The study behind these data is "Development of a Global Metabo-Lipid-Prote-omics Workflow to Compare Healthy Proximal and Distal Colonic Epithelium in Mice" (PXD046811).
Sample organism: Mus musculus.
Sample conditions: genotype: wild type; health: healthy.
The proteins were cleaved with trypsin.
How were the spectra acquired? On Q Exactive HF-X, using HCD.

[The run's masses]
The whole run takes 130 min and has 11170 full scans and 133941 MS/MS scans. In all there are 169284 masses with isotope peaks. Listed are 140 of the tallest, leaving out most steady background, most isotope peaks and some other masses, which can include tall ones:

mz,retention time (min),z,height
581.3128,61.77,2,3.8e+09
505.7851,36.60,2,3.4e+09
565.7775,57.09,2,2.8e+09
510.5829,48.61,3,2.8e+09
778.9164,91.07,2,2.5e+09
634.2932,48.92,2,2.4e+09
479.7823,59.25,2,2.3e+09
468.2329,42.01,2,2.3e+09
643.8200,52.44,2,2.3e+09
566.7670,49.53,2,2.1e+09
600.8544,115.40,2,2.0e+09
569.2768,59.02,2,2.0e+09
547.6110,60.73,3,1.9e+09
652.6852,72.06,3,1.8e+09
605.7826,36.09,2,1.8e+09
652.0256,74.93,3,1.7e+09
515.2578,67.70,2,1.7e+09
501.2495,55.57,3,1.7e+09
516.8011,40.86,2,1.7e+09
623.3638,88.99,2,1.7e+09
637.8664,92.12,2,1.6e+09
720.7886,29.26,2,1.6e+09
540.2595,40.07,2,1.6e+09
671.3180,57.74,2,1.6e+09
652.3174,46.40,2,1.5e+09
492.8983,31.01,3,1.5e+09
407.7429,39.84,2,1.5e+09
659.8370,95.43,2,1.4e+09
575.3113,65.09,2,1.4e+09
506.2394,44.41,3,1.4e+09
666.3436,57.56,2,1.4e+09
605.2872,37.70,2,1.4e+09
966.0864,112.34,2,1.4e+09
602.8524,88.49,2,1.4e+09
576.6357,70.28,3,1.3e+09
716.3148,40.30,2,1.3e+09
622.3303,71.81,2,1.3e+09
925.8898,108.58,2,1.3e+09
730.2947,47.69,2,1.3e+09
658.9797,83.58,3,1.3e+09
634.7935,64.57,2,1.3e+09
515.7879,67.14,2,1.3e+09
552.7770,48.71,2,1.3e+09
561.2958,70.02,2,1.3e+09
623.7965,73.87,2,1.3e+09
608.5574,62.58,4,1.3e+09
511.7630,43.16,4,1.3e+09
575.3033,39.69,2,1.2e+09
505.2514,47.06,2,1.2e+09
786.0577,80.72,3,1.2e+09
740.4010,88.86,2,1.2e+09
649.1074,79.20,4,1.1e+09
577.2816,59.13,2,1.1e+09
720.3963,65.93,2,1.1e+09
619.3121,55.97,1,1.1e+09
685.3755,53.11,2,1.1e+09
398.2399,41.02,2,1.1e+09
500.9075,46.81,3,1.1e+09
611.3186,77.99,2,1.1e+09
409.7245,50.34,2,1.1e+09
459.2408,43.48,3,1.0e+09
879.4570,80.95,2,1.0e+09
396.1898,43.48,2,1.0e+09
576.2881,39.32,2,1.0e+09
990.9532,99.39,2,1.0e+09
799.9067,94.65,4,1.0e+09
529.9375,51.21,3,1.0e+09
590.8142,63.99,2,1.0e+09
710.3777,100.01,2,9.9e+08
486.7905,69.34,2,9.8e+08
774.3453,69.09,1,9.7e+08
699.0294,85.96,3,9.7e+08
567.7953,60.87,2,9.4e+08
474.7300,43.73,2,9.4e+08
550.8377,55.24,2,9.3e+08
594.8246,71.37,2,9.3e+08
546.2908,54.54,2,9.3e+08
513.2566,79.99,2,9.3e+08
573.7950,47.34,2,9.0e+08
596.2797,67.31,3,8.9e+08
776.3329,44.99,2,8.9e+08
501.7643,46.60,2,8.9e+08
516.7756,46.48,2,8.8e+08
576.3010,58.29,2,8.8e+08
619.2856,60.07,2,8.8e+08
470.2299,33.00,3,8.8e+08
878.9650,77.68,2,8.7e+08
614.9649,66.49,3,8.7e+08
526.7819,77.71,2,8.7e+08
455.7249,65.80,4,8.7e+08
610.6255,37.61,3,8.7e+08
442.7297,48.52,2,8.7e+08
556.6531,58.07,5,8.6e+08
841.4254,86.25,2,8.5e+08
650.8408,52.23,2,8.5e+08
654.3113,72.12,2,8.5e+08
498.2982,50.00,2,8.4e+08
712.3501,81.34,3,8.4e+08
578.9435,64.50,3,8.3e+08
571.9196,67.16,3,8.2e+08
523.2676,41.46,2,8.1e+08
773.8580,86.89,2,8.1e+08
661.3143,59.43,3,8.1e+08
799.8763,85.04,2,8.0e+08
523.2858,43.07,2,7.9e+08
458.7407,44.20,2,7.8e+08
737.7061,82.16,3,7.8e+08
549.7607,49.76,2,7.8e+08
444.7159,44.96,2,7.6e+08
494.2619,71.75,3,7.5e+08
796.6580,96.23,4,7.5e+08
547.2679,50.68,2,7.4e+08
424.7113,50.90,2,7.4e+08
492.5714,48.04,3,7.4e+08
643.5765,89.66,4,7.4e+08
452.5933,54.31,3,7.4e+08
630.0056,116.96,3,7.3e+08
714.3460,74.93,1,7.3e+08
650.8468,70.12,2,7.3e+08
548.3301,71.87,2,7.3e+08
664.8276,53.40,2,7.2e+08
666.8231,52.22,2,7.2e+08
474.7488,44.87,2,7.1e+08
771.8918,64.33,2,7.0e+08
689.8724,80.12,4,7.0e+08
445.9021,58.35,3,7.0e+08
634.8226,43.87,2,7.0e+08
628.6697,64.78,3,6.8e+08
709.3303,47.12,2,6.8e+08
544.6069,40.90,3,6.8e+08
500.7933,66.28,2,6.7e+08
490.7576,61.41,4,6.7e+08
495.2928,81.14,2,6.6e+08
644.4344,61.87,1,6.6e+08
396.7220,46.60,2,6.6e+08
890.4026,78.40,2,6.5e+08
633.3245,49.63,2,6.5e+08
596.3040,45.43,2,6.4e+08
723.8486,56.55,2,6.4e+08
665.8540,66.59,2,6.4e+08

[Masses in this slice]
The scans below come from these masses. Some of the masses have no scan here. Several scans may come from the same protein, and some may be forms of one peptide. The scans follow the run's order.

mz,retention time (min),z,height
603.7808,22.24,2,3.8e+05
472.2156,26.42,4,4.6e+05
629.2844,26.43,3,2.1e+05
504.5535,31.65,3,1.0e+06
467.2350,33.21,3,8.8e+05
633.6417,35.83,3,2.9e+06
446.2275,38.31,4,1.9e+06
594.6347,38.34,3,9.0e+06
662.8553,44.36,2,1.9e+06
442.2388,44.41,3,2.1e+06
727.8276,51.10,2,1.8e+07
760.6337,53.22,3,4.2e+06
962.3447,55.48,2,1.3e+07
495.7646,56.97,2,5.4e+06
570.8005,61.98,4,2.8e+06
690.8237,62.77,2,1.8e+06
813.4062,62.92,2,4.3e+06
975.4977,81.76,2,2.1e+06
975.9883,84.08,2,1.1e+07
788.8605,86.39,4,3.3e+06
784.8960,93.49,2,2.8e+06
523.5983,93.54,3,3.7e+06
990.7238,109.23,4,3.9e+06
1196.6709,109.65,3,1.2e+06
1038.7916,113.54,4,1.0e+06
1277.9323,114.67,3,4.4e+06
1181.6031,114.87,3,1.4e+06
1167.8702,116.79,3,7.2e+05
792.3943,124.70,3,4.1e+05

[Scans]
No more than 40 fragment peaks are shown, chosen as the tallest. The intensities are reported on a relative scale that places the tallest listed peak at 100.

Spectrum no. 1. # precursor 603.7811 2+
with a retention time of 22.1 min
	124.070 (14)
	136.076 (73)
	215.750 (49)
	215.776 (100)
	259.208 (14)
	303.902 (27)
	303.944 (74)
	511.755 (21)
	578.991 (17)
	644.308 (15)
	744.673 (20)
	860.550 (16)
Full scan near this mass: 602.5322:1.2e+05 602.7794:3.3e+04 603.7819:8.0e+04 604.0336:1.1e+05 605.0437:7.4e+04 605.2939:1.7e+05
Assignments: 644.308 (y5+), 136.076 (imm Y)
Putative peptide: YNVADC(cam)SHLK (confidence 60%); or anything else (confidence 40%)

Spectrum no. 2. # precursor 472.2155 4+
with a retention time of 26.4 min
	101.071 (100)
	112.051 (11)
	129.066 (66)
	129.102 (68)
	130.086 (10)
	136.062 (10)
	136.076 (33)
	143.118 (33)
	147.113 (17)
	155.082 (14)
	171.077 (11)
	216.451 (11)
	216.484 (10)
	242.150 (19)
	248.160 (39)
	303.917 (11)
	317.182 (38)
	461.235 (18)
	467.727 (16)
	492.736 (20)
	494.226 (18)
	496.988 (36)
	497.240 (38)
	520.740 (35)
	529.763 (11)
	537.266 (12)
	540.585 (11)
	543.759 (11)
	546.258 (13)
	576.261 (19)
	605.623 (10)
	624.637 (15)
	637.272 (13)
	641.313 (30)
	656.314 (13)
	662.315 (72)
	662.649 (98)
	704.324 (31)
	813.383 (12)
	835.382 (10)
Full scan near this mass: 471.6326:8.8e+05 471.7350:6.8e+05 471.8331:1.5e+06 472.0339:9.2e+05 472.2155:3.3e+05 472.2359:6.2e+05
Assignments: 637.272 (y6+), 494.226 (b9++), 543.759 (b10++ +V), 704.324 (b13++ +YGT), 101.071 (imm Q), 136.076 (imm Y)
Putative peptide: KGGC(cam)NRGEQVYGTC(cam)SGR (confidence 90%)

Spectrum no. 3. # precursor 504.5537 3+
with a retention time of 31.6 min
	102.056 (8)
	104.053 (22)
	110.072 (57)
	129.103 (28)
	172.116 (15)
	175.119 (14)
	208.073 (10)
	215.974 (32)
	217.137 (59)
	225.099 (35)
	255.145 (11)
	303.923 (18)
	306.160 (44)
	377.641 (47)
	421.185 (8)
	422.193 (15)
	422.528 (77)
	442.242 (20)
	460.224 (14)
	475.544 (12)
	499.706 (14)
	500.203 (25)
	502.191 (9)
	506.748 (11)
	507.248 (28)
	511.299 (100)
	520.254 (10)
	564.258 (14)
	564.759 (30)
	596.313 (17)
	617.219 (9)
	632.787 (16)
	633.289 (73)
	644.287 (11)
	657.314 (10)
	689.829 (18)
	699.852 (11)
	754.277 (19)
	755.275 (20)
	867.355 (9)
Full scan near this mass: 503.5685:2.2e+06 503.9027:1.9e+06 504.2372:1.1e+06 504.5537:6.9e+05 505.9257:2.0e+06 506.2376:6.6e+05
Assignments: 175.119 (y1+ +R), 306.160 (y2+ +M), 421.185 (y3+ +D), 520.254 (y4+ +V), 657.314 (y5+ +H), 644.287 (y10++), 475.544 (y11+++ +H), 225.099 (b2+ +SH), 102.056 (imm E), 104.053 (imm M), 110.072 (imm H)
Putative peptide: SHNQMQEHVDMR (confidence 99%)

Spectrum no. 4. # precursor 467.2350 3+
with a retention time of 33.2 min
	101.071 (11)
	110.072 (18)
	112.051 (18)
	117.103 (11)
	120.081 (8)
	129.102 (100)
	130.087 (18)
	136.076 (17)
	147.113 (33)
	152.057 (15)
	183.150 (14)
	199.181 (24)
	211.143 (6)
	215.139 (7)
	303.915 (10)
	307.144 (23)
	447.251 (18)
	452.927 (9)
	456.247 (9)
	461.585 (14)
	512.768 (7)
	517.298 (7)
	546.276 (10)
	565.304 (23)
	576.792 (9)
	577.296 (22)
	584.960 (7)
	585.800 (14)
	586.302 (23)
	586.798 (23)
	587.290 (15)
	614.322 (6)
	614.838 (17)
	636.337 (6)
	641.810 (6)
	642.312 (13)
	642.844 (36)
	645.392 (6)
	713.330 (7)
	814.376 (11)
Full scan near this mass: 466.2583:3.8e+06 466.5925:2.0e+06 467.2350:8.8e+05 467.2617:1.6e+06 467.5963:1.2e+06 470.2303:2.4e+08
Assignments: 147.113 (y1+ +K), 307.144 (y2+ +C(cam)), 713.330 (y5+ +YKD), 814.376 (y6+ +T), 129.102 (y1-H2O+), 130.087 (y1-NH3+), 641.810 (y11-H2O++), 642.312 (y11-NH3++), 101.071 (imm Q), 136.076 (imm Y)
Putative peptide: VQGSTLTYKDC(cam)K (confidence 90%)

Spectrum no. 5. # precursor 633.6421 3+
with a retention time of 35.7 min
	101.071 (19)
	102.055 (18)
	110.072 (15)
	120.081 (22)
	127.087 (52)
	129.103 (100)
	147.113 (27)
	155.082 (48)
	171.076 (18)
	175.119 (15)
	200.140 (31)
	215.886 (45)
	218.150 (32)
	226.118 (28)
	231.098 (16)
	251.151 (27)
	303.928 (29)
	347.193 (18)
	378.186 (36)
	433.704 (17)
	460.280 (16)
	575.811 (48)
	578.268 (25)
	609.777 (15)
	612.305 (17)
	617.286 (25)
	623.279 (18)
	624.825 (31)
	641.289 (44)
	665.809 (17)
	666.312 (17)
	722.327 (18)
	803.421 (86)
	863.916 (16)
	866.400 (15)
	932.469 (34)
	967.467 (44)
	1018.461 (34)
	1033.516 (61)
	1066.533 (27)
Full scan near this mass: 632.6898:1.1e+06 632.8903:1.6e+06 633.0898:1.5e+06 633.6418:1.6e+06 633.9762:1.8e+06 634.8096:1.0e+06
Assignments: 147.113 (y1+ +K), 218.150 (y2+ +A), 347.193 (y3+ +E), 460.280 (y4+ +L), 803.421 (y7+ +SQQ), 932.469 (y8+ +E), 1033.516 (y9+ +T), 155.082 (b2+ +GP), 641.289 (b6+), 866.400 (b8+ +PQ), 433.704 (b8++), 129.103 (y1-H2O+), 200.140 (y2-H2O+), 863.916 (y15-H2O++), 623.279 (b6-H2O+), 127.087 (a2+), 226.118 (internal PQ), 231.098 (internal TE), 101.071 (imm Q), 102.055 (imm E)
Putative peptide: GPENKDPQTESQQLEAK (confidence 99%)

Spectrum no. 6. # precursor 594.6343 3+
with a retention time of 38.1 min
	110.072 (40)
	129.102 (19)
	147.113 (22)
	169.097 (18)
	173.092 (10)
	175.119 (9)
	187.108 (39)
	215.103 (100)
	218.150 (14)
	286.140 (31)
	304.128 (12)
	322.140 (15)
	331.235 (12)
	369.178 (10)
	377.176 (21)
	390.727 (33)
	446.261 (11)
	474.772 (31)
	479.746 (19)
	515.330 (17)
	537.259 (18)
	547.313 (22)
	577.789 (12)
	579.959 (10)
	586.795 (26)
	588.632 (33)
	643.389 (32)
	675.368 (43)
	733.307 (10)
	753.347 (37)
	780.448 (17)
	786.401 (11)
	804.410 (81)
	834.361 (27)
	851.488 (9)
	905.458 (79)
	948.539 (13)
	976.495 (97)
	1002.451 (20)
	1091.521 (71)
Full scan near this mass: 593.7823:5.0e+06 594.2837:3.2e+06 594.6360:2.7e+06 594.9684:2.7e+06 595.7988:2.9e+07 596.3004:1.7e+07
Assignments: 175.119 (y1+ +R), 515.330 (y4+ +LNL), 643.389 (y5+ +Q), 780.448 (y6+ +H), 390.727 (y6++), 851.488 (y7+ +A), 948.539 (y8+ +P), 474.772 (y8++), 733.307 (b7+), 834.361 (b8+ +T), 1002.451 (b10+ +PA), 588.632 (precursor-H2O+++), 110.072 (imm H)
Putative peptide: SREESSGTPAHQLNLR (confidence 90%)

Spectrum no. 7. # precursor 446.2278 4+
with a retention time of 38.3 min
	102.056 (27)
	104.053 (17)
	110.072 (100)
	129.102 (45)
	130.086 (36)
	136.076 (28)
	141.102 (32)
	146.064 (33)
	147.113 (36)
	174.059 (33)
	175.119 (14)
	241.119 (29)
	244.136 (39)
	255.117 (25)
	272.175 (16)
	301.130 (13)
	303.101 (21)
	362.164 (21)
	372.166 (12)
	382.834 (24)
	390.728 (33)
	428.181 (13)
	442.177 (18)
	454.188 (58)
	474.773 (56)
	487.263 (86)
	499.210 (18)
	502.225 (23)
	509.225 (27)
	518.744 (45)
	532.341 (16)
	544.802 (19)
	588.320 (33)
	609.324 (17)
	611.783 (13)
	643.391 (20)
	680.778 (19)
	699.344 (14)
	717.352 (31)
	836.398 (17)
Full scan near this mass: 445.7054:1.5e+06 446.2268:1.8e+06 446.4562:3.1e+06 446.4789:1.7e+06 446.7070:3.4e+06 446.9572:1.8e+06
The same neutral mass as scan 6, in a different charge state and at about the same time. The peaks in common include that scan's y1+, y5+, y6++ and y8++.
Assignments: 175.119 (y1+ +R), 643.391 (y5+), 390.728 (y6++ +H), 474.773 (y8++ +PA), 502.225 (b4+), 544.802 (y10-H2O++), 588.320 (y11-H2O++), 102.056 (imm E), 110.072 (imm H)
Putative peptide: SREESSGTPAHQLNLR (confidence 90%)

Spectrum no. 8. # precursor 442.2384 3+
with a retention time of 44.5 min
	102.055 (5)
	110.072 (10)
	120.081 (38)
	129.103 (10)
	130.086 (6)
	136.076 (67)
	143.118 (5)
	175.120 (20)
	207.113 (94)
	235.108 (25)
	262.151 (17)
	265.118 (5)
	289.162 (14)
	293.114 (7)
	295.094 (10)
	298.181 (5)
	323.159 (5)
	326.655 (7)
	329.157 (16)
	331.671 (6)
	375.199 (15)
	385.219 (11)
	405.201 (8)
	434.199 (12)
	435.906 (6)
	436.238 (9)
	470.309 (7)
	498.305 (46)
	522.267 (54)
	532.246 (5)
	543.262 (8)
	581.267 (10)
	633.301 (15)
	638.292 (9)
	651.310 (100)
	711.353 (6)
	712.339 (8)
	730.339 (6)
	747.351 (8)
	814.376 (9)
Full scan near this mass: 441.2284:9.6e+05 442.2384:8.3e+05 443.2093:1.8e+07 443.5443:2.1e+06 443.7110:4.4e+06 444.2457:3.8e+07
Assignments: 175.120 (y1+ +R), 289.162 (y2+ +N), 532.246 (y4+ +QN(deam)), 633.301 (y5+ +T), 730.339 (y6+ +P), 385.219 (b3+ +DRL), 498.305 (b4+ +L), 298.181 (b5++ +P), 712.339 (y6-H2O+), 405.201 (y7-H2O++), 470.309 (a4+), 436.238 (precursor-H2O+++)
Putative peptide: DRLLPPTQN(deam)NR (confidence 90%); or DRLLPPTQ(deam)NNR (confidence 5%)
The site of the modification is ambiguous.

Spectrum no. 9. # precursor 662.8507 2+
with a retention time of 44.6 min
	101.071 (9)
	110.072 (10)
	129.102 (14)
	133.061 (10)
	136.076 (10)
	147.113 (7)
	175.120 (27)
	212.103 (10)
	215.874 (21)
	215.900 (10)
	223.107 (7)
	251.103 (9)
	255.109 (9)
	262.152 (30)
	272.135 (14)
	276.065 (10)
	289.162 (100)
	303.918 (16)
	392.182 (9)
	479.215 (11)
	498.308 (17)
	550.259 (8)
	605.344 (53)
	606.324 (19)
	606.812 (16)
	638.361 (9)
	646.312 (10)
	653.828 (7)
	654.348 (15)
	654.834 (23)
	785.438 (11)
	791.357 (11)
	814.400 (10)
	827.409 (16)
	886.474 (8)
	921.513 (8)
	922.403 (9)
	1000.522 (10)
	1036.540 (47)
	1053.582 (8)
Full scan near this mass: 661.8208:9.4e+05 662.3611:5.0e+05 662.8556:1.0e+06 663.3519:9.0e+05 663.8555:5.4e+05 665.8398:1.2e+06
Same neutral mass as scan 8, at another charge and at about the same time. Shared peaks include that scan's b4+, y1+ and y2+.
Assignments: 175.120 (y1+ +R), 289.162 (y2+ +N), 827.409 (y7+), 1053.582 (y9+ +LL), 605.344 (y10++ +R), 272.135 (b2+ +DR), 498.308 (b4+ +LL), 921.513 (b8+), 1036.540 (b9+ +N(deam)), 255.109 (b2-NH3+), 654.348 (precursor-NH3++), 101.071 (imm Q)
Putative peptide: DRLLPPTQN(deam)NR (confidence 99%)

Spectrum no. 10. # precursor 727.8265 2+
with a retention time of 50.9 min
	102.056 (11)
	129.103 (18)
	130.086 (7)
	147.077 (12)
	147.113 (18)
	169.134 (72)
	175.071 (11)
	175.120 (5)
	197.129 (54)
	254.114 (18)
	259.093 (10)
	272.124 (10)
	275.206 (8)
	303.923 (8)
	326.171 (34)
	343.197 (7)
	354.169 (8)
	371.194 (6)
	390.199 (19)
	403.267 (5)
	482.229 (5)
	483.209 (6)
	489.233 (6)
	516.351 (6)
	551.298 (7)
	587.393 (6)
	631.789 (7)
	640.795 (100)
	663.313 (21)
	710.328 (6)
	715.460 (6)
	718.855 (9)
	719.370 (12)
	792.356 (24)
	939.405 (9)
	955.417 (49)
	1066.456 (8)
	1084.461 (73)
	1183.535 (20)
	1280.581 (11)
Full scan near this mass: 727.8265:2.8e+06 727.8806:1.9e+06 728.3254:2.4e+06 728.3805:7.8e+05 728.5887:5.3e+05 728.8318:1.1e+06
Assignments: 147.113 (y1+ +K), 390.199 (y3+ +NE), 663.313 (y5+ +C(cam)I), 955.417 (y7+ +YE), 1084.461 (y8+ +E), 1183.535 (y9+ +V), 1280.581 (y10+ +P), 640.795 (y10++), 175.071 (b2+ +SS), 272.124 (b3+ +P), 371.194 (b4+ +V), 129.103 (y1-H2O+), 130.086 (y1-NH3+), 1066.456 (y8-H2O+), 631.789 (y10-H2O++), 254.114 (b3-H2O+), 482.229 (b5-H2O+), 147.077 (a2+), 343.197 (a4+), 169.134 (internal PV-CO), 197.129 (internal PV), 326.171 (internal PVE), 489.233 (internal PVEY), 102.056 (imm E)
Putative peptide: SSPVEYEC(cam)INEK (confidence 99%)

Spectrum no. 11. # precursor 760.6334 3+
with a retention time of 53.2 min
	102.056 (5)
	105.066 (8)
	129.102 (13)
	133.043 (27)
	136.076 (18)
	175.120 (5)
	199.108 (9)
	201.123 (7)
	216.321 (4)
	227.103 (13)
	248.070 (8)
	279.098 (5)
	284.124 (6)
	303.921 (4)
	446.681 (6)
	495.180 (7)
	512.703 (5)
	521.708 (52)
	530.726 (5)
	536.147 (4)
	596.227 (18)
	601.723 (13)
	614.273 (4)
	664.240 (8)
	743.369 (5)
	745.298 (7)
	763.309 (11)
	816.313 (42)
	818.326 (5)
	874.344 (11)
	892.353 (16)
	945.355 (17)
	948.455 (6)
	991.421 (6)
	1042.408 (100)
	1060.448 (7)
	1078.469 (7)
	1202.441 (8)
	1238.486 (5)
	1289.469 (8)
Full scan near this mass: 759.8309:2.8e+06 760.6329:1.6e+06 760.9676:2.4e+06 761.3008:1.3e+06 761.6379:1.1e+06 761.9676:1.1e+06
Assignments: 175.120 (y1+ +R), 495.180 (y3+ +C(cam)C(cam)), 596.227 (y4+ +T), 816.313 (y6+ +GY), 945.355 (y7+ +E), 1042.408 (y8+ +P), 521.708 (y8++), 1202.441 (y9+ +C(cam)), 601.723 (y9++), 1289.469 (y10+ +S), 763.309 (b6+), 892.353 (b7+ +E), 446.681 (b7++), 991.421 (b8+ +V), 1238.486 (b10+ +SC(cam)), 512.703 (y8-H2O++), 745.298 (b6-H2O+), 874.344 (b7-H2O+), 1060.448 (b9-H2O+), 530.726 (b9-H2O++), 102.056 (a1+), 201.123 (a2+), 199.108 (internal PE-CO), 227.103 (internal PE), 248.070 (internal SC(cam)), 284.124 (internal PEG), 536.147 (internal C(cam)DME), 133.043 (imm C(cam)), 136.076 (imm Y)
Putative peptide: EVKC(cam)DMEVSC(cam)PEGYTC(cam)C(cam)R (confidence 99%)

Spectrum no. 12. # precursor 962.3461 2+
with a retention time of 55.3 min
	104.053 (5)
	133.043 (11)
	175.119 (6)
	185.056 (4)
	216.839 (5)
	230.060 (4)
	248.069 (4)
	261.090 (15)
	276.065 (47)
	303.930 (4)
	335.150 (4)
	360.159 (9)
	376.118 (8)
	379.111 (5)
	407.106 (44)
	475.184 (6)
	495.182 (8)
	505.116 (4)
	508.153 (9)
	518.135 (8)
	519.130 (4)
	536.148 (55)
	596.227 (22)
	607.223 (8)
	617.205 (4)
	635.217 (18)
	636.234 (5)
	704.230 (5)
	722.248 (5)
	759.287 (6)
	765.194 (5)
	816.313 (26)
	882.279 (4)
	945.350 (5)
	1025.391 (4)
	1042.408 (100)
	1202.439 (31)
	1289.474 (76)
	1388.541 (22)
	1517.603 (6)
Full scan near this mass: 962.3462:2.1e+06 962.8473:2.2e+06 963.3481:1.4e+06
Relative to scan 11, the neutral mass is about 356.20 Da lighter. Recurring here: that scan's y1+, y3+, y4+, y6+, y7+, y8+, y9+ and y10+. Shifted by that mass: that scan's b6+ to 407.106 (b3+ here), b7+ to 536.148 (b4+ here), b8+ to 635.217 (b5+ here), b10+ to 882.279 (b7+ here).
Assignments: 175.119 (y1+ +R), 335.150 (y2+ +C(cam)), 495.182 (y3+ +C(cam)), 596.227 (y4+ +T), 759.287 (y5+ +Y), 816.313 (y6+ +G), 945.350 (y7+ +E), 1042.408 (y8+ +P), 1202.439 (y9+ +C(cam)), 1289.474 (y10+ +S), 1388.541 (y11+ +V), 276.065 (b2+ +C(cam)D), 407.106 (b3+ +M), 536.148 (b4+ +E), 635.217 (b5+ +V), 722.248 (b6+ +S), 882.279 (b7+ +C(cam)), 1025.391 (y8-NH3+), 636.234 (y10-H2O++), 518.135 (b4-H2O+), 617.205 (b5-H2O+), 133.043 (a1+), 248.069 (a2+), 379.111 (a3+), 508.153 (a4+), 607.223 (a5+), 261.090 (internal ME), 360.159 (internal MEV), 376.118 (internal DME), 475.184 (internal DMEV), 104.053 (imm M)
Putative peptide: C(cam)DMEVSC(cam)PEGYTC(cam)C(cam)R (confidence 99%)

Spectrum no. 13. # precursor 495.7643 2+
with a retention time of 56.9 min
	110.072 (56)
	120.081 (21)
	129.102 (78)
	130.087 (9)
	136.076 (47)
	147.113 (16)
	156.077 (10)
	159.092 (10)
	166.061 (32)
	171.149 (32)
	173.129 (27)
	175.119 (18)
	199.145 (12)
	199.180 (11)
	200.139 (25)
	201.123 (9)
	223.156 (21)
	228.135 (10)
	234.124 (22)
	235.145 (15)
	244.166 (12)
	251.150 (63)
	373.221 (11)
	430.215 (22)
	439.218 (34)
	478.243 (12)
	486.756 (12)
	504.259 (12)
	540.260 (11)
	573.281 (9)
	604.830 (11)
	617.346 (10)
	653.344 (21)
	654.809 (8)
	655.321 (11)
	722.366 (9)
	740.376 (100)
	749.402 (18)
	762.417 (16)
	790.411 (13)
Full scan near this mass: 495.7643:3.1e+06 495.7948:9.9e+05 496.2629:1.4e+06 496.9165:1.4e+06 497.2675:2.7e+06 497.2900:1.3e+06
Assignments: 175.119 (y1+ +R), 540.260 (y4+ +FMS), 653.344 (y5+ +L), 740.376 (y6+ +S), 439.218 (y7++ +H), 251.150 (b2+ +LH), 722.366 (y6-H2O+), 430.215 (y7-H2O++), 223.156 (a2+), 486.756 (precursor-H2O++), 173.129 (internal SL-CO), 201.123 (internal SL), 110.072 (imm H), 120.081 (imm F)
Putative peptide: LHSLFMSR (confidence 99%)

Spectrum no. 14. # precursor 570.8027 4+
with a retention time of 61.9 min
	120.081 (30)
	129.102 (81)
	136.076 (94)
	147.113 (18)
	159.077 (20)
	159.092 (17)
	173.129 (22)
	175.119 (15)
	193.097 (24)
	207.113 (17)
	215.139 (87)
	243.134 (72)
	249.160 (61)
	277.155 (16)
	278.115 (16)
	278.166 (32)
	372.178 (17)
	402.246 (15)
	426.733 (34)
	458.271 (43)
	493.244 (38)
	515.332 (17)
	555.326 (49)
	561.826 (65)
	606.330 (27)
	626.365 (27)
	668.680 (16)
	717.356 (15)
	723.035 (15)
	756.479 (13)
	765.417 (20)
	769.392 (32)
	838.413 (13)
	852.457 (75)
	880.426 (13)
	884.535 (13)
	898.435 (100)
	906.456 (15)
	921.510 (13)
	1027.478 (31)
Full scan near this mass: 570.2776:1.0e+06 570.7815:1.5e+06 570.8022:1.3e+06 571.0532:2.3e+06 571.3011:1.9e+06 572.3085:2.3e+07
Assignments: 175.119 (y1+ +R), 458.271 (y4+ +PSV), 555.326 (y5+ +P), 278.166 (y5++), 626.365 (y6+ +A), 852.457 (y8+ +PE), 426.733 (y8++), 838.413 (y15++), 668.680 (y18+++ +SLK), 723.035 (y19+++ +Y), 277.155 (b2+ +IY), 249.160 (a2+), 136.076 (imm Y)
Putative peptide: IYSLKVEC(cam)GSKYPEAPPSVR (confidence 90%)
Probable second peptide in the scan: QQQQLLNLR, 2+, precursor 570.83. Ions: 402.246 (y3+), 515.332 (y4+), 756.479 (y6+), 884.535 (y7+)

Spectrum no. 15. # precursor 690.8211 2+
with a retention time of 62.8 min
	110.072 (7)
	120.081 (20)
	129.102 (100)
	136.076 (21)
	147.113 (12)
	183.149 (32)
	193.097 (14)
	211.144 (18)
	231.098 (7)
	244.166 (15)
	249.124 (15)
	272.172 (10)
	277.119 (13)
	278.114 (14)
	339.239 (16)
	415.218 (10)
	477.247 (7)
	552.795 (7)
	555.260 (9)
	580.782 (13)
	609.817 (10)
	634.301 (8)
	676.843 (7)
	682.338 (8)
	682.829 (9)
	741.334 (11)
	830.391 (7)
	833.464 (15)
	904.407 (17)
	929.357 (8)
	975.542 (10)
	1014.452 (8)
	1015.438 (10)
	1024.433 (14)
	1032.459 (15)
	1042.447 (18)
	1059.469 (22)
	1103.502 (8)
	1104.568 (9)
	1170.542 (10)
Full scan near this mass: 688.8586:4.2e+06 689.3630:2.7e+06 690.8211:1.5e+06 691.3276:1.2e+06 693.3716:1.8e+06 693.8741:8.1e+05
Assignments: 147.113 (y1+ +K), 555.260 (y4+ +C(cam)TF), 741.334 (y5+ +W), 904.407 (y6+ +Y), 1032.459 (y7+ +Q), 580.782 (y8++ +K), 477.247 (b4+), 129.102 (y1-H2O+), 1014.452 (y7-H2O+), 1015.438 (y7-NH3+), 193.097 (a2+), 120.081 (imm F), 136.076 (imm Y)
Putative peptide: GYKQYWC(cam)TFK (confidence 90%)

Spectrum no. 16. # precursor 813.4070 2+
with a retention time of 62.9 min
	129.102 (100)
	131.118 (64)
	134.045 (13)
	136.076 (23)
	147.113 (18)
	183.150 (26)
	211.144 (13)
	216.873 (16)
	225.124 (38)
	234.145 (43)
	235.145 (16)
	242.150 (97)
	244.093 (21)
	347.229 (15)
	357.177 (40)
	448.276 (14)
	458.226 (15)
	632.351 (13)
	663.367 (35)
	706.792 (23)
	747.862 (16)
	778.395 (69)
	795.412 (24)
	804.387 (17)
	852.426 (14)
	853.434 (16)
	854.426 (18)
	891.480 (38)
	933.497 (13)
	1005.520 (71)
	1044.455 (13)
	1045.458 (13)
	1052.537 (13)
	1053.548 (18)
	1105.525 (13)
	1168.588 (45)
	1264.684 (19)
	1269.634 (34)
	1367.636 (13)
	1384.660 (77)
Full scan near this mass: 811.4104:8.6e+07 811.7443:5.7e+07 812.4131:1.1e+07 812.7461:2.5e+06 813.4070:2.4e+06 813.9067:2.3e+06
Assignments: 147.113 (y1+ +K), 234.145 (y2+ +S), 347.229 (y3+ +I), 448.276 (y4+ +T), 663.367 (y6+ +TN), 778.395 (y7+ +D), 891.480 (y8+ +L), 1005.520 (y9+ +N), 1168.588 (y10+ +Y), 1269.634 (y11+ +T), 1384.660 (y12+ +D), 242.150 (b2+ +LQ), 357.177 (b3+ +D), 458.226 (b4+ +T), 129.102 (y1-H2O+), 1367.636 (y12-NH3+), 747.862 (y13-H2O++), 225.124 (b2-NH3+), 244.093 (internal QD), 136.076 (imm Y)
Putative peptide: LQDTYNLDTNTISK (confidence 99%)

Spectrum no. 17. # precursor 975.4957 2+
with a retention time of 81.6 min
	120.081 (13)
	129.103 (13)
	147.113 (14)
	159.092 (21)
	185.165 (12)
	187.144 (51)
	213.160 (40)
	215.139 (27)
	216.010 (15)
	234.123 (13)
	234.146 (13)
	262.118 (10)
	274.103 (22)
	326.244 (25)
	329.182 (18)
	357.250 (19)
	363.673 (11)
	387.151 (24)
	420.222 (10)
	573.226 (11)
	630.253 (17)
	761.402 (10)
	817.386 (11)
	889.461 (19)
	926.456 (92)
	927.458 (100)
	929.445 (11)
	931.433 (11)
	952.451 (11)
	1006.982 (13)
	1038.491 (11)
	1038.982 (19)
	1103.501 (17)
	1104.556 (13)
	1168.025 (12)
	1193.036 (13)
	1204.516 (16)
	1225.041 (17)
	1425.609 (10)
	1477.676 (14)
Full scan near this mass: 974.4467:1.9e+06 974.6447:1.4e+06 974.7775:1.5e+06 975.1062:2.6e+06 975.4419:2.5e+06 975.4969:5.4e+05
Assignments: 147.113 (y1+ +K), 761.402 (y7+), 889.461 (y9+ +GA), 1104.556 (y11+ +SQ), 1477.676 (y15+), 213.160 (b2+ +VL), 326.244 (b3+ +L), 129.103 (y1-H2O+), 185.165 (a2+), 120.081 (imm F)
Putative peptide: VLLFSDGNSQGATAEAIEK (confidence 90%)

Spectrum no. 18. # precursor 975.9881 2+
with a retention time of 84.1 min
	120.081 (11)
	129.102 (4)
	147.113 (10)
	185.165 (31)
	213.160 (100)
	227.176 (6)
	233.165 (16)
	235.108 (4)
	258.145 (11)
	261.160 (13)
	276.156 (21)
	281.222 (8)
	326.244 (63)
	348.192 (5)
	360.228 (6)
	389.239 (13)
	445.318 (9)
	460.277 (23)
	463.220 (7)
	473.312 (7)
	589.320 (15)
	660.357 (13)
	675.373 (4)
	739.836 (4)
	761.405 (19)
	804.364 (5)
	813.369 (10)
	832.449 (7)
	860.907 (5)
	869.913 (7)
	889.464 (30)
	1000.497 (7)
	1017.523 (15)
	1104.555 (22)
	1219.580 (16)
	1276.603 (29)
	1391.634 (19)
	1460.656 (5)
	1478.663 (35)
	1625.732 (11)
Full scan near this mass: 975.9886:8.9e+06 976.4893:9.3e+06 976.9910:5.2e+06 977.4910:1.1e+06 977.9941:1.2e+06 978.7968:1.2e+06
Relative to scan 17, this peptide measures about 0.98 Da heavier. Shared peaks include that scan's b2+, b3+, y1+, y7+, y9+ and y11+. Moved by the same mass: that scan's y15+ to 1478.663.
Assignments: 147.113 (y1+ +K), 276.156 (y2+ +E), 389.239 (y3+ +I), 460.277 (y4+ +A), 589.320 (y5+ +E), 660.357 (y6+ +A), 761.405 (y7+ +T), 832.449 (y8+ +A), 889.464 (y9+ +G), 1017.523 (y10+ +Q), 1104.555 (y11+ +S), 1219.580 (y12+ +N(deam)), 1276.603 (y13+ +G), 1391.634 (y14+ +D), 1478.663 (y15+ +S), 739.836 (y15++), 1625.732 (y16+ +F), 813.369 (y16++), 869.913 (y17++ +L), 213.160 (b2+ +VL), 326.244 (b3+ +L), 473.312 (b4+ +F), 675.373 (b6+ +SD), 129.102 (y1-H2O+), 258.145 (y2-H2O+), 1000.497 (y10-NH3+), 1460.656 (y15-H2O+), 804.364 (y16-H2O++), 860.907 (y17-H2O++), 185.165 (a2+), 445.318 (a4+), 227.176 (internal LL), 233.165 (internal LF-CO), 235.108 (internal FS), 261.160 (internal LF), 348.192 (internal LFS), 463.220 (internal LFSD), 120.081 (imm F)
Putative peptide: VLLFSDGN(deam)SQGATAEAIEK (confidence 99%)

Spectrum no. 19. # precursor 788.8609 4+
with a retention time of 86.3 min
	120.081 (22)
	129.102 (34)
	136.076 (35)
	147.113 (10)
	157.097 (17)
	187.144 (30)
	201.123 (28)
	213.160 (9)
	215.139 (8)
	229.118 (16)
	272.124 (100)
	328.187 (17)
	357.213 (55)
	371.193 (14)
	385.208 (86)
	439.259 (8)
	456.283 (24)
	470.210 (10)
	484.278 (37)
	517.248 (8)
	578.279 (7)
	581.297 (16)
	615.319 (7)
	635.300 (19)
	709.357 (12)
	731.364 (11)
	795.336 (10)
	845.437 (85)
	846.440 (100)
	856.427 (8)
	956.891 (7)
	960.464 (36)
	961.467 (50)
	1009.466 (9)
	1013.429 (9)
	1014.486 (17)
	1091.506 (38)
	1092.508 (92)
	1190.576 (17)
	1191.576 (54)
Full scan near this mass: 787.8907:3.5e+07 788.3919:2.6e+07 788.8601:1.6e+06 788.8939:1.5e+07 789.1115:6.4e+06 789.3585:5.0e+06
Assignments: 147.113 (y1+ +K), 581.297 (y5+), 709.357 (y6+ +Q), 856.427 (y7+ +F), 1014.486 (y9+ +GT), 215.139 (b2+ +TI), 1009.466 (b8+), 956.891 (b16++), 1013.429 (b17++ +L), 129.102 (y1-H2O+), 187.144 (a2+), 120.081 (imm F), 136.076 (imm Y)
Putative peptide: TIKVEC(cam)YDYDNDGSHDLIGTFQTTMTK (confidence 90%)
Probable second peptide in the scan: GVDIVMDPLGGSDTAK, 2+, precursor 787.89. Ions: 157.097 (b2+), 272.124 (b3+), 385.208 (b4+), 484.278 (b5+), 578.279 (y6+), 615.319 (b6+), 635.300 (y7+), 845.437 (y9+), 960.464 (y10+), 1091.506 (y11+), 1190.576 (y12+)

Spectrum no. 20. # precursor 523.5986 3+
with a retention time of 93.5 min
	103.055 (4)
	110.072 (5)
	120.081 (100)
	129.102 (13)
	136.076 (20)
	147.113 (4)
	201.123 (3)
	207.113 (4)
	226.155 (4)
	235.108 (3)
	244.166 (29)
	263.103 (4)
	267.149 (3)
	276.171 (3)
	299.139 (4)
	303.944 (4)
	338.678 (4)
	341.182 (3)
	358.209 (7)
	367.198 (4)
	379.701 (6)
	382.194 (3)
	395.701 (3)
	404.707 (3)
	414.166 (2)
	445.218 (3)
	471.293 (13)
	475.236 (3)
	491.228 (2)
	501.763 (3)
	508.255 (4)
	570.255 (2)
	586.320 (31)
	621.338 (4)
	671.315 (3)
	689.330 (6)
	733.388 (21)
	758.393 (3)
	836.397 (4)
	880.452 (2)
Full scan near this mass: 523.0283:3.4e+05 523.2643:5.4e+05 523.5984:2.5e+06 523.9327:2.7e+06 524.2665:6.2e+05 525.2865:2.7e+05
Assignments: 147.113 (y1+ +K), 244.166 (y2+ +P), 358.209 (y3+ +N), 471.293 (y4+ +L), 586.320 (y5+ +D), 733.388 (y6+ +F), 367.198 (y6++), 880.452 (y7+ +F), 276.171 (b2+ +FK), 689.330 (b5+ +YYS), 836.397 (b6+ +F), 129.102 (y1-H2O+), 226.155 (y2-H2O+), 341.182 (y3-NH3+), 671.315 (b5-H2O+), 207.113 (internal SF-CO), 235.108 (internal SF), 263.103 (internal FD), 414.166 (internal YYS), 120.081 (imm F), 136.076 (imm Y)
Putative peptide: FKYYSFFDLNPK (confidence 99%)

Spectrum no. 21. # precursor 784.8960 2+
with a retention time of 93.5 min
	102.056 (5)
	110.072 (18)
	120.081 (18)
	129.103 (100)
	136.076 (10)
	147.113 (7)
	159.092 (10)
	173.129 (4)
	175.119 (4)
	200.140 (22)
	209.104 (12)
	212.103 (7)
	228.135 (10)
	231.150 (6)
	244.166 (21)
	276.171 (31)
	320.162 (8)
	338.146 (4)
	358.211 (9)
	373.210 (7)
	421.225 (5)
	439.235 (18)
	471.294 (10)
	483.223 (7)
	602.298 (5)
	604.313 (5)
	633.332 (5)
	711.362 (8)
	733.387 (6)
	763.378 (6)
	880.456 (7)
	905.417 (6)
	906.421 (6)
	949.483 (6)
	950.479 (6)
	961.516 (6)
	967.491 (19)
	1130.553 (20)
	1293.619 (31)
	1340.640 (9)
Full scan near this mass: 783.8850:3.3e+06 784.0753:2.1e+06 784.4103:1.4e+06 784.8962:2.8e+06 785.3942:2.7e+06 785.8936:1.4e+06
Same neutral mass as scan 20, at another charge and at about the same time. Recurring here: scan 20's b2+, y1+, y2+, y3+, y4+, y6+ and y7+.
Assignments: 147.113 (y1+ +K), 244.166 (y2+ +P), 358.211 (y3+ +N), 471.294 (y4+ +L), 733.387 (y6+ +FD), 880.456 (y7+ +F), 967.491 (y8+ +S), 1130.553 (y9+ +Y), 1293.619 (y10+ +Y), 711.362 (y11++ +K), 276.171 (b2+ +FK), 439.235 (b3+ +Y), 602.298 (b4+ +Y), 129.103 (y1-H2O+), 949.483 (y8-H2O+), 421.225 (b3-H2O+), 200.140 (internal LN-CO), 212.103 (internal NP), 228.135 (internal LN), 120.081 (imm F), 136.076 (imm Y), 950.479 (y8-H2O+ iso1)
Putative peptide: FKYYSFFDLNPK (confidence 99%)

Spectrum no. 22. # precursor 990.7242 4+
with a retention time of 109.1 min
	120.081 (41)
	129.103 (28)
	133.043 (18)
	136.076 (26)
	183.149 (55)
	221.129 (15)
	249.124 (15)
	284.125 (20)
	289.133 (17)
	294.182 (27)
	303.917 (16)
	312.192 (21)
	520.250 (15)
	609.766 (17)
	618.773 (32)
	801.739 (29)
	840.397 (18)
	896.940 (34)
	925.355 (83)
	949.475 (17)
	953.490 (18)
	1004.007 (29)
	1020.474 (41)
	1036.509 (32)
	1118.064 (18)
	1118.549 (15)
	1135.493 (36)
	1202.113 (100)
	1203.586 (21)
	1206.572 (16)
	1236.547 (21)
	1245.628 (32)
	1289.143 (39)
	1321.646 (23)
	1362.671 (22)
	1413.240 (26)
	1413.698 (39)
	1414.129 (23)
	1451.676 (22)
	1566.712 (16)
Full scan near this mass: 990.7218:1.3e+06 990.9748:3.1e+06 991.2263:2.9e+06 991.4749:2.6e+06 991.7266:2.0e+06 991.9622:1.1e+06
Assignments: 1020.474 (y9+), 1206.572 (y11+ +SV), 1451.676 (y14+ +SSA), 1566.712 (y15+ +D), 840.397 (y16++ +L), 896.940 (y17++ +L), 953.490 (y18++ +I), 1004.007 (y19++ +T), 1118.064 (y21++ +DI), 1202.113 (y23++ +PA), 801.739 (y23+++), 1245.628 (y24++ +S), 1289.143 (y25++ +S), 1362.671 (y26++ +F), 289.133 (b2+ +KC(cam)), 925.355 (b7+), 1135.493 (b9+ +PI), 1236.547 (b10+ +T), 618.773 (b10++), 129.103 (y1-H2O+), 609.766 (b10-H2O++), 221.129 (internal TF-CO), 249.124 (internal TF), 284.125 (internal PAD), 294.182 (internal PIT-H2O), 312.192 (internal PIT), 120.081 (imm F), 133.043 (imm C(cam)), 136.076 (imm Y)
Putative peptide: KC(cam)PDYTC(cam)PITFSSPADITILLDSSASVGSHNFETTK (confidence 90%)

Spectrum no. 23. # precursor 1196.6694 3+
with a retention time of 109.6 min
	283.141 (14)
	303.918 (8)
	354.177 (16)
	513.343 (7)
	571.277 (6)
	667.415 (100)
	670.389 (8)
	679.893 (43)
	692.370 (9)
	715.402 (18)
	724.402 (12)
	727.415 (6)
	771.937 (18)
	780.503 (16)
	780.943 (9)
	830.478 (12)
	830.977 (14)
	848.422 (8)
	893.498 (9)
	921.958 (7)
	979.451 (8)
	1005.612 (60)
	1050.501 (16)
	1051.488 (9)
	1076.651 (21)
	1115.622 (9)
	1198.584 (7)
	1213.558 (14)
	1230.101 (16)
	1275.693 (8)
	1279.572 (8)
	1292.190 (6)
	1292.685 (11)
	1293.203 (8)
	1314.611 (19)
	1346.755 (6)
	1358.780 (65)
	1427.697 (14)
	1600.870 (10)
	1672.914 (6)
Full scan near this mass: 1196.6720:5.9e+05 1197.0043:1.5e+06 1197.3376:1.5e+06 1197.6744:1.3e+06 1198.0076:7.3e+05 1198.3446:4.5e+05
Assignments: 513.343 (y5+), 667.415 (y7+ +PG), 780.503 (y8+ +L), 1005.612 (y11+ +PGA), 1076.651 (y12+ +A), 1358.780 (y15+ +PGQ), 679.893 (y15++), 715.402 (y16++ +A), 1600.870 (y19+ +GGG), 670.389 (b6+), 727.415 (b7+ +G), 1275.693 (b13+), 1346.755 (b14+ +A), 724.402 (b15++ +T), 780.943 (b16++ +L), 830.478 (b17++ +V), 1115.622 (b25++), 1292.190 (b29++), 771.937 (b16-H2O++), 893.498 (b19-H2O++), 283.141 (internal PGQ), 354.177 (internal APGQ), 830.977 (b17++ iso1), 1292.685 (b29++ iso1)
Putative peptide: TIEGLRGPPPSGIATLVSGIAGGGAPGQAPGALPGPGLVK (confidence 90%)

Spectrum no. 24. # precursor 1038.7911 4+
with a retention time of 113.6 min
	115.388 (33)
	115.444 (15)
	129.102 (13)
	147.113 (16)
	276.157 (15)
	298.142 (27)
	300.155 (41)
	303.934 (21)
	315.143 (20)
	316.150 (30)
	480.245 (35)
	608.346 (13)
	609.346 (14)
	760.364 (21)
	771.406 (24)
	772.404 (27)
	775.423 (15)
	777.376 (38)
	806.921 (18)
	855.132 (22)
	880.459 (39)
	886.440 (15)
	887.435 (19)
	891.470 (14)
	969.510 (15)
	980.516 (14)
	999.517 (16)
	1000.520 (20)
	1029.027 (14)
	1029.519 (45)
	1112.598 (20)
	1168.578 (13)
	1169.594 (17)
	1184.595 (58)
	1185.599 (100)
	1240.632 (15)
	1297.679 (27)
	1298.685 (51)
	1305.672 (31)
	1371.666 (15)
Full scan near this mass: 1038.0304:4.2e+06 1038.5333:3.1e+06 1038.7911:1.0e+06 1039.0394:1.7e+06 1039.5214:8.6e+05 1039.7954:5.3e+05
Assignments: 147.113 (y1+ +K), 771.406 (y21+++), 1305.672 (y24++ +PSN), 300.155 (b3+ +AID), 129.102 (y1-H2O+), 891.470 (b9-NH3+)
Putative peptide: AIDVPGQVQVYELQPSNLEAEQPLQEIMGAVVADKDKK at M+2 (confidence 45%); or anything else (confidence 55%)

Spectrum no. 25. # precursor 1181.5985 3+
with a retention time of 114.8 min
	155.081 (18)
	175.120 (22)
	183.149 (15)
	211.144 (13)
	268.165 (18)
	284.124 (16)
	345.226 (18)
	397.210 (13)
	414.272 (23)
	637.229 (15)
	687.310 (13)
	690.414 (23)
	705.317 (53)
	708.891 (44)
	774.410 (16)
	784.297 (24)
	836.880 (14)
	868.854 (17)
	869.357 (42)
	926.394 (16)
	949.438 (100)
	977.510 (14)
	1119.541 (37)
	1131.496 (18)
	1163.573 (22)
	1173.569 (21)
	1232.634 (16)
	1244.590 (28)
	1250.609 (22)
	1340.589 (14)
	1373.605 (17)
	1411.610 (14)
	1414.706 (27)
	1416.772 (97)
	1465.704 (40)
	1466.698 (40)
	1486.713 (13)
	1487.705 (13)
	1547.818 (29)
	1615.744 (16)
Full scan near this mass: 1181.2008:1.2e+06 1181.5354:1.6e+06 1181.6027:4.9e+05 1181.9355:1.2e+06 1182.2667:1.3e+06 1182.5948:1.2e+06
Assignments: 414.272 (y4+), 690.414 (y6+ +YI), 1416.772 (y14+), 708.891 (y14++), 1547.818 (y15+ +M), 774.410 (y15++), 1131.496 (b10+), 1373.605 (b12+ +LE), 687.310 (b12++), 1486.713 (b13+ +L), 1615.744 (b14+ +E), 836.880 (b15++ +G), 268.165 (internal GPL), 284.124 (internal EGP), 397.210 (internal LEGP), 1487.705 (b13+ iso1)
Putative peptide: KLDDQSEDEALELEGPLIMPGSGTDVLYIGPLK (confidence 90%)

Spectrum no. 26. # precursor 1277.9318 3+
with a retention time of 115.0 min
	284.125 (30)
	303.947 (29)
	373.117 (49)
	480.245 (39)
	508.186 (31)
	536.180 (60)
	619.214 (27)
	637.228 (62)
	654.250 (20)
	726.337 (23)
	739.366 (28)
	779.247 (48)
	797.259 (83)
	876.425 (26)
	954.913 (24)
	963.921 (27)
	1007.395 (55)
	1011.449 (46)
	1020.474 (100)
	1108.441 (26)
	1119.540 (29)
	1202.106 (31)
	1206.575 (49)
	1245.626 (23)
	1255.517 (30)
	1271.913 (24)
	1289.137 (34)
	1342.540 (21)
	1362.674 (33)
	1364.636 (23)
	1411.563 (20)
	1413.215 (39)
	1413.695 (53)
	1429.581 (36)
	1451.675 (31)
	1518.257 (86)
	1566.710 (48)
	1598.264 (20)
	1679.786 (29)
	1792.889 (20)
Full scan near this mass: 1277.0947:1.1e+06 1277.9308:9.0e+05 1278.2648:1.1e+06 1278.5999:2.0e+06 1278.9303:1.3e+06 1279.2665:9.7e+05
Relative to scan 22, this peptide measures about 128.09 Da lighter. Shared peaks include that scan's y9+, y11+, y14+, y15+, y23++, y24++, y25++ and y26++. Moved by the same mass: that scan's b7+ to 797.259 (b6+ here), b9+ to 1007.395 (b8+ here), b10+ to 1108.441 (b9+ here).
Assignments: 739.366 (y6+), 876.425 (y7+ +H), 1020.474 (y9+ +GS), 1119.540 (y10+ +V), 1206.575 (y11+ +S), 1364.636 (y13+ +SA), 1451.675 (y14+ +S), 726.337 (y14++), 1566.710 (y15+ +D), 1679.786 (y16+ +L), 1792.889 (y17+ +L), 1202.106 (y23++), 1245.626 (y24++ +S), 1289.137 (y25++ +S), 1362.674 (y26++ +F), 1413.215 (y27++ +T), 1518.257 (y29++ +PI), 1598.264 (y30++ +C(cam)), 373.117 (b3+ +C(cam)PD), 536.180 (b4+ +Y), 637.228 (b5+ +T), 797.259 (b6+ +C(cam)), 1007.395 (b8+ +PI), 1108.441 (b9+ +T), 1255.517 (b10+ +F), 1342.540 (b11+ +S), 1429.581 (b12+ +S), 619.214 (b5-H2O+), 779.247 (b6-H2O+), 1411.563 (b12-H2O+), 508.186 (a4+), 1271.913 (precursor-H2O+++), 284.125 (internal PAD)
Putative peptide: C(cam)PDYTC(cam)PITFSSPADITILLDSSASVGSHNFETTK (confidence 95%); or PC(cam)DYTC(cam)PITFSSPADITILLDSSASVGSHNFETTK (confidence 5%)
These differ by one swap of neighbours.

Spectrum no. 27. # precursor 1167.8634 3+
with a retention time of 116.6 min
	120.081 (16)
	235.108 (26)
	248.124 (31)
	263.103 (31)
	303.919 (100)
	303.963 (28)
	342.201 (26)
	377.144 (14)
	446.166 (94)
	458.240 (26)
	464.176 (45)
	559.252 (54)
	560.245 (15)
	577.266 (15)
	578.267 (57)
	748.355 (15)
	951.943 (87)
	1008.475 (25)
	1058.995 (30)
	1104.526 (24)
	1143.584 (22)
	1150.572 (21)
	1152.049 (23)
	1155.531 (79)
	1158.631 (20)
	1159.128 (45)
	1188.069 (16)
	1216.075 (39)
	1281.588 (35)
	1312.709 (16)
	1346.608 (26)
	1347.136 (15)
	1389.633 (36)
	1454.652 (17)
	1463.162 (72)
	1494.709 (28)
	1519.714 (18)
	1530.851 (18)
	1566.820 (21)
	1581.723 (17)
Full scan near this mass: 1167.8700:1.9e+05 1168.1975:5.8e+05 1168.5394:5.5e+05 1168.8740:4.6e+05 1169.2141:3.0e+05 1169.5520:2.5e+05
Assignments: 458.240 (y4+), 1155.531 (y11+), 578.267 (y11++), 1494.709 (y14+ +PEL), 1581.723 (y15+ +S), 951.943 (y18++ +PSH), 1008.475 (y19++ +L), 1058.995 (y20++ +T), 1152.049 (y21++ +W), 1216.075 (y23++ +GA), 1281.588 (y24++ +M), 1389.633 (y26++ +SE), 1463.162 (y27++ +F), 1519.714 (y28++ +I), 263.103 (b2+ +DF), 377.144 (b3+ +N), 464.176 (b4+ +S), 577.266 (b5+ +I), 1454.652 (y27-NH3++), 446.166 (b4-H2O+), 559.252 (b5-H2O+), 560.245 (b5-NH3+), 235.108 (a2+), 120.081 (imm F)
Putative peptide: DFNSIFSEMGAWTLPSHSPELPGPESETPGER (confidence 90%)

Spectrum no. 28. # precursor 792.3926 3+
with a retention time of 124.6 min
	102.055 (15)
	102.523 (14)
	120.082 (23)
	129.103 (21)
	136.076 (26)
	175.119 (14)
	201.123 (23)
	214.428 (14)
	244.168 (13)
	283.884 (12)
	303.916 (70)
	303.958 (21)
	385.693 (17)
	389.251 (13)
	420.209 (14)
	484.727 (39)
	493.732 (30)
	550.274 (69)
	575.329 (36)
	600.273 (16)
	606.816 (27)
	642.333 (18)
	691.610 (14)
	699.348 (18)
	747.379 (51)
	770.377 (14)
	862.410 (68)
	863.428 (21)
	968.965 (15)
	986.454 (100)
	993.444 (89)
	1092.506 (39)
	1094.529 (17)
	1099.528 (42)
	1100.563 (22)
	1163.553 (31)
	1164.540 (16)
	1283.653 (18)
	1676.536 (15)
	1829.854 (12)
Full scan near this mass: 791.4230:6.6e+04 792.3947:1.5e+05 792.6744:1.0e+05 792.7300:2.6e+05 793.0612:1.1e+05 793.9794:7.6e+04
Assignments: 175.119 (y1+ +R), 389.251 (y3+ +TL), 575.329 (y4+ +W), 747.379 (y6+ +GD), 862.410 (y7+ +D), 993.444 (y8+ +M), 1092.506 (y9+ +V), 1163.553 (y10+ +A), 600.273 (b5+), 699.348 (b6+ +V), 770.377 (b7+ +A), 385.693 (b7++), 986.454 (b9+ +SE), 493.732 (b9++), 1099.528 (b10+ +L), 550.274 (b10++), 606.816 (b11++ +L), 1283.653 (b12+ +A), 642.333 (b12++), 420.209 (b8-H2O++), 484.727 (b9-H2O++), 102.055 (imm E)
Putative peptide: RNDDVVASELLAVMDGDWTLR (confidence 99%)

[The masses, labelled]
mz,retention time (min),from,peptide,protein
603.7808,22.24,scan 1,YNVADC(cam)SHLK (uncertain),"Tlr3, if the peptide is right"
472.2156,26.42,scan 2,KGGC(cam)NRGEQVYGTC(cam)SGR,Defa20
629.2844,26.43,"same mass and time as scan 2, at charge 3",KGGC(cam)NRGEQVYGTC(cam)SGR,Defa20
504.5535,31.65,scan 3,SHNQMQEHVDMR,Col6a1
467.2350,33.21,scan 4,VQGSTLTYKDC(cam)K,Aamdc
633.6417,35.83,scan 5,GPENKDPQTESQQLEAK,Bag3
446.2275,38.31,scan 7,SREESSGTPAHQLNLR,Fermt2
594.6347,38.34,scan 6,SREESSGTPAHQLNLR,Fermt2
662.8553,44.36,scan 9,DRLLPPTQN(deam)NR,Col6a1
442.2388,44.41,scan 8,DRLLPPTQN(deam)NR (site uncertain),Col6a1
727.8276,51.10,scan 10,SSPVEYEC(cam)INEK,Cpne3
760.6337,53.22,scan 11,EVKC(cam)DMEVSC(cam)PEGYTC(cam)C(cam)R,Grn
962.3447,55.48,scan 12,C(cam)DMEVSC(cam)PEGYTC(cam)C(cam)R,Grn
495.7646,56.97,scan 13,LHSLFMSR,Sec23ip
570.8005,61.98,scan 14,IYSLKVEC(cam)GSKYPEAPPSVR,Ube2v2
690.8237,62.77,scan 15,GYKQYWC(cam)TFK,Fermt2
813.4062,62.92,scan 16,LQDTYNLDTNTISK,P4ha1
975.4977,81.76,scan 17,VLLFSDGNSQGATAEAIEK,Col6a1
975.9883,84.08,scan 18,VLLFSDGN(deam)SQGATAEAIEK,Col6a1
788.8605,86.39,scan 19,TIKVEC(cam)YDYDNDGSHDLIGTFQTTMTK,Cpne3
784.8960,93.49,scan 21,FKYYSFFDLNPK,Fermt2
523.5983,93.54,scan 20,FKYYSFFDLNPK,Fermt2
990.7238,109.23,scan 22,KC(cam)PDYTC(cam)PITFSSPADITILLDSSASVGSHNFETTK,Col6a1
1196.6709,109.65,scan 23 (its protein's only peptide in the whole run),TIEGLRGPPPSGIATLVSGIAGGGAPGQAPGALPGPGLVK,Dctn1 (rests on one peptide)
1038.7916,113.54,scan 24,AIDVPGQVQVYELQPSNLEAEQPLQEIMGAVVADKDKK at M+2 (only a guess),"Bag3, if the peptide is right"
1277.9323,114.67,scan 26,C(cam)PDYTC(cam)PITFSSPADITILLDSSASVGSHNFETTK,Col6a1
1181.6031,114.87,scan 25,KLDDQSEDEALELEGPLIMPGSGTDVLYIGPLK,a variant or close relative of Fermt2
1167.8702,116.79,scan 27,DFNSIFSEMGAWTLPSHSPELPGPESETPGER,Hax1
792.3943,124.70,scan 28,RNDDVVASELLAVMDGDWTLR,Ptgfrn

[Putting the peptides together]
- Scans 3, 8, 9, 17, 18, 22 and 26: 5 peptides of Collagen alpha-1(VI) chain (Col6a1, Q04857). These scans cover residues 665-676, 711-721, 811-846 and 936-954 of its 1025 residues.
- Scans 6, 7, 15, 20, 21 and 25: 4 peptides of Fermitin family homolog 2 (Fermt2, Q8CIB5) or of its close relatives.
- Scans 10 and 19: 2 peptides of Copine-3 (Cpne3, Q8BT60). These scans cover residues 209-235 and 242-253 of its 533 residues.
- Scans 11 and 12: 2 peptides of Progranulin (Grn, P28798). These scans cover residues 279-296 of its 589 residues.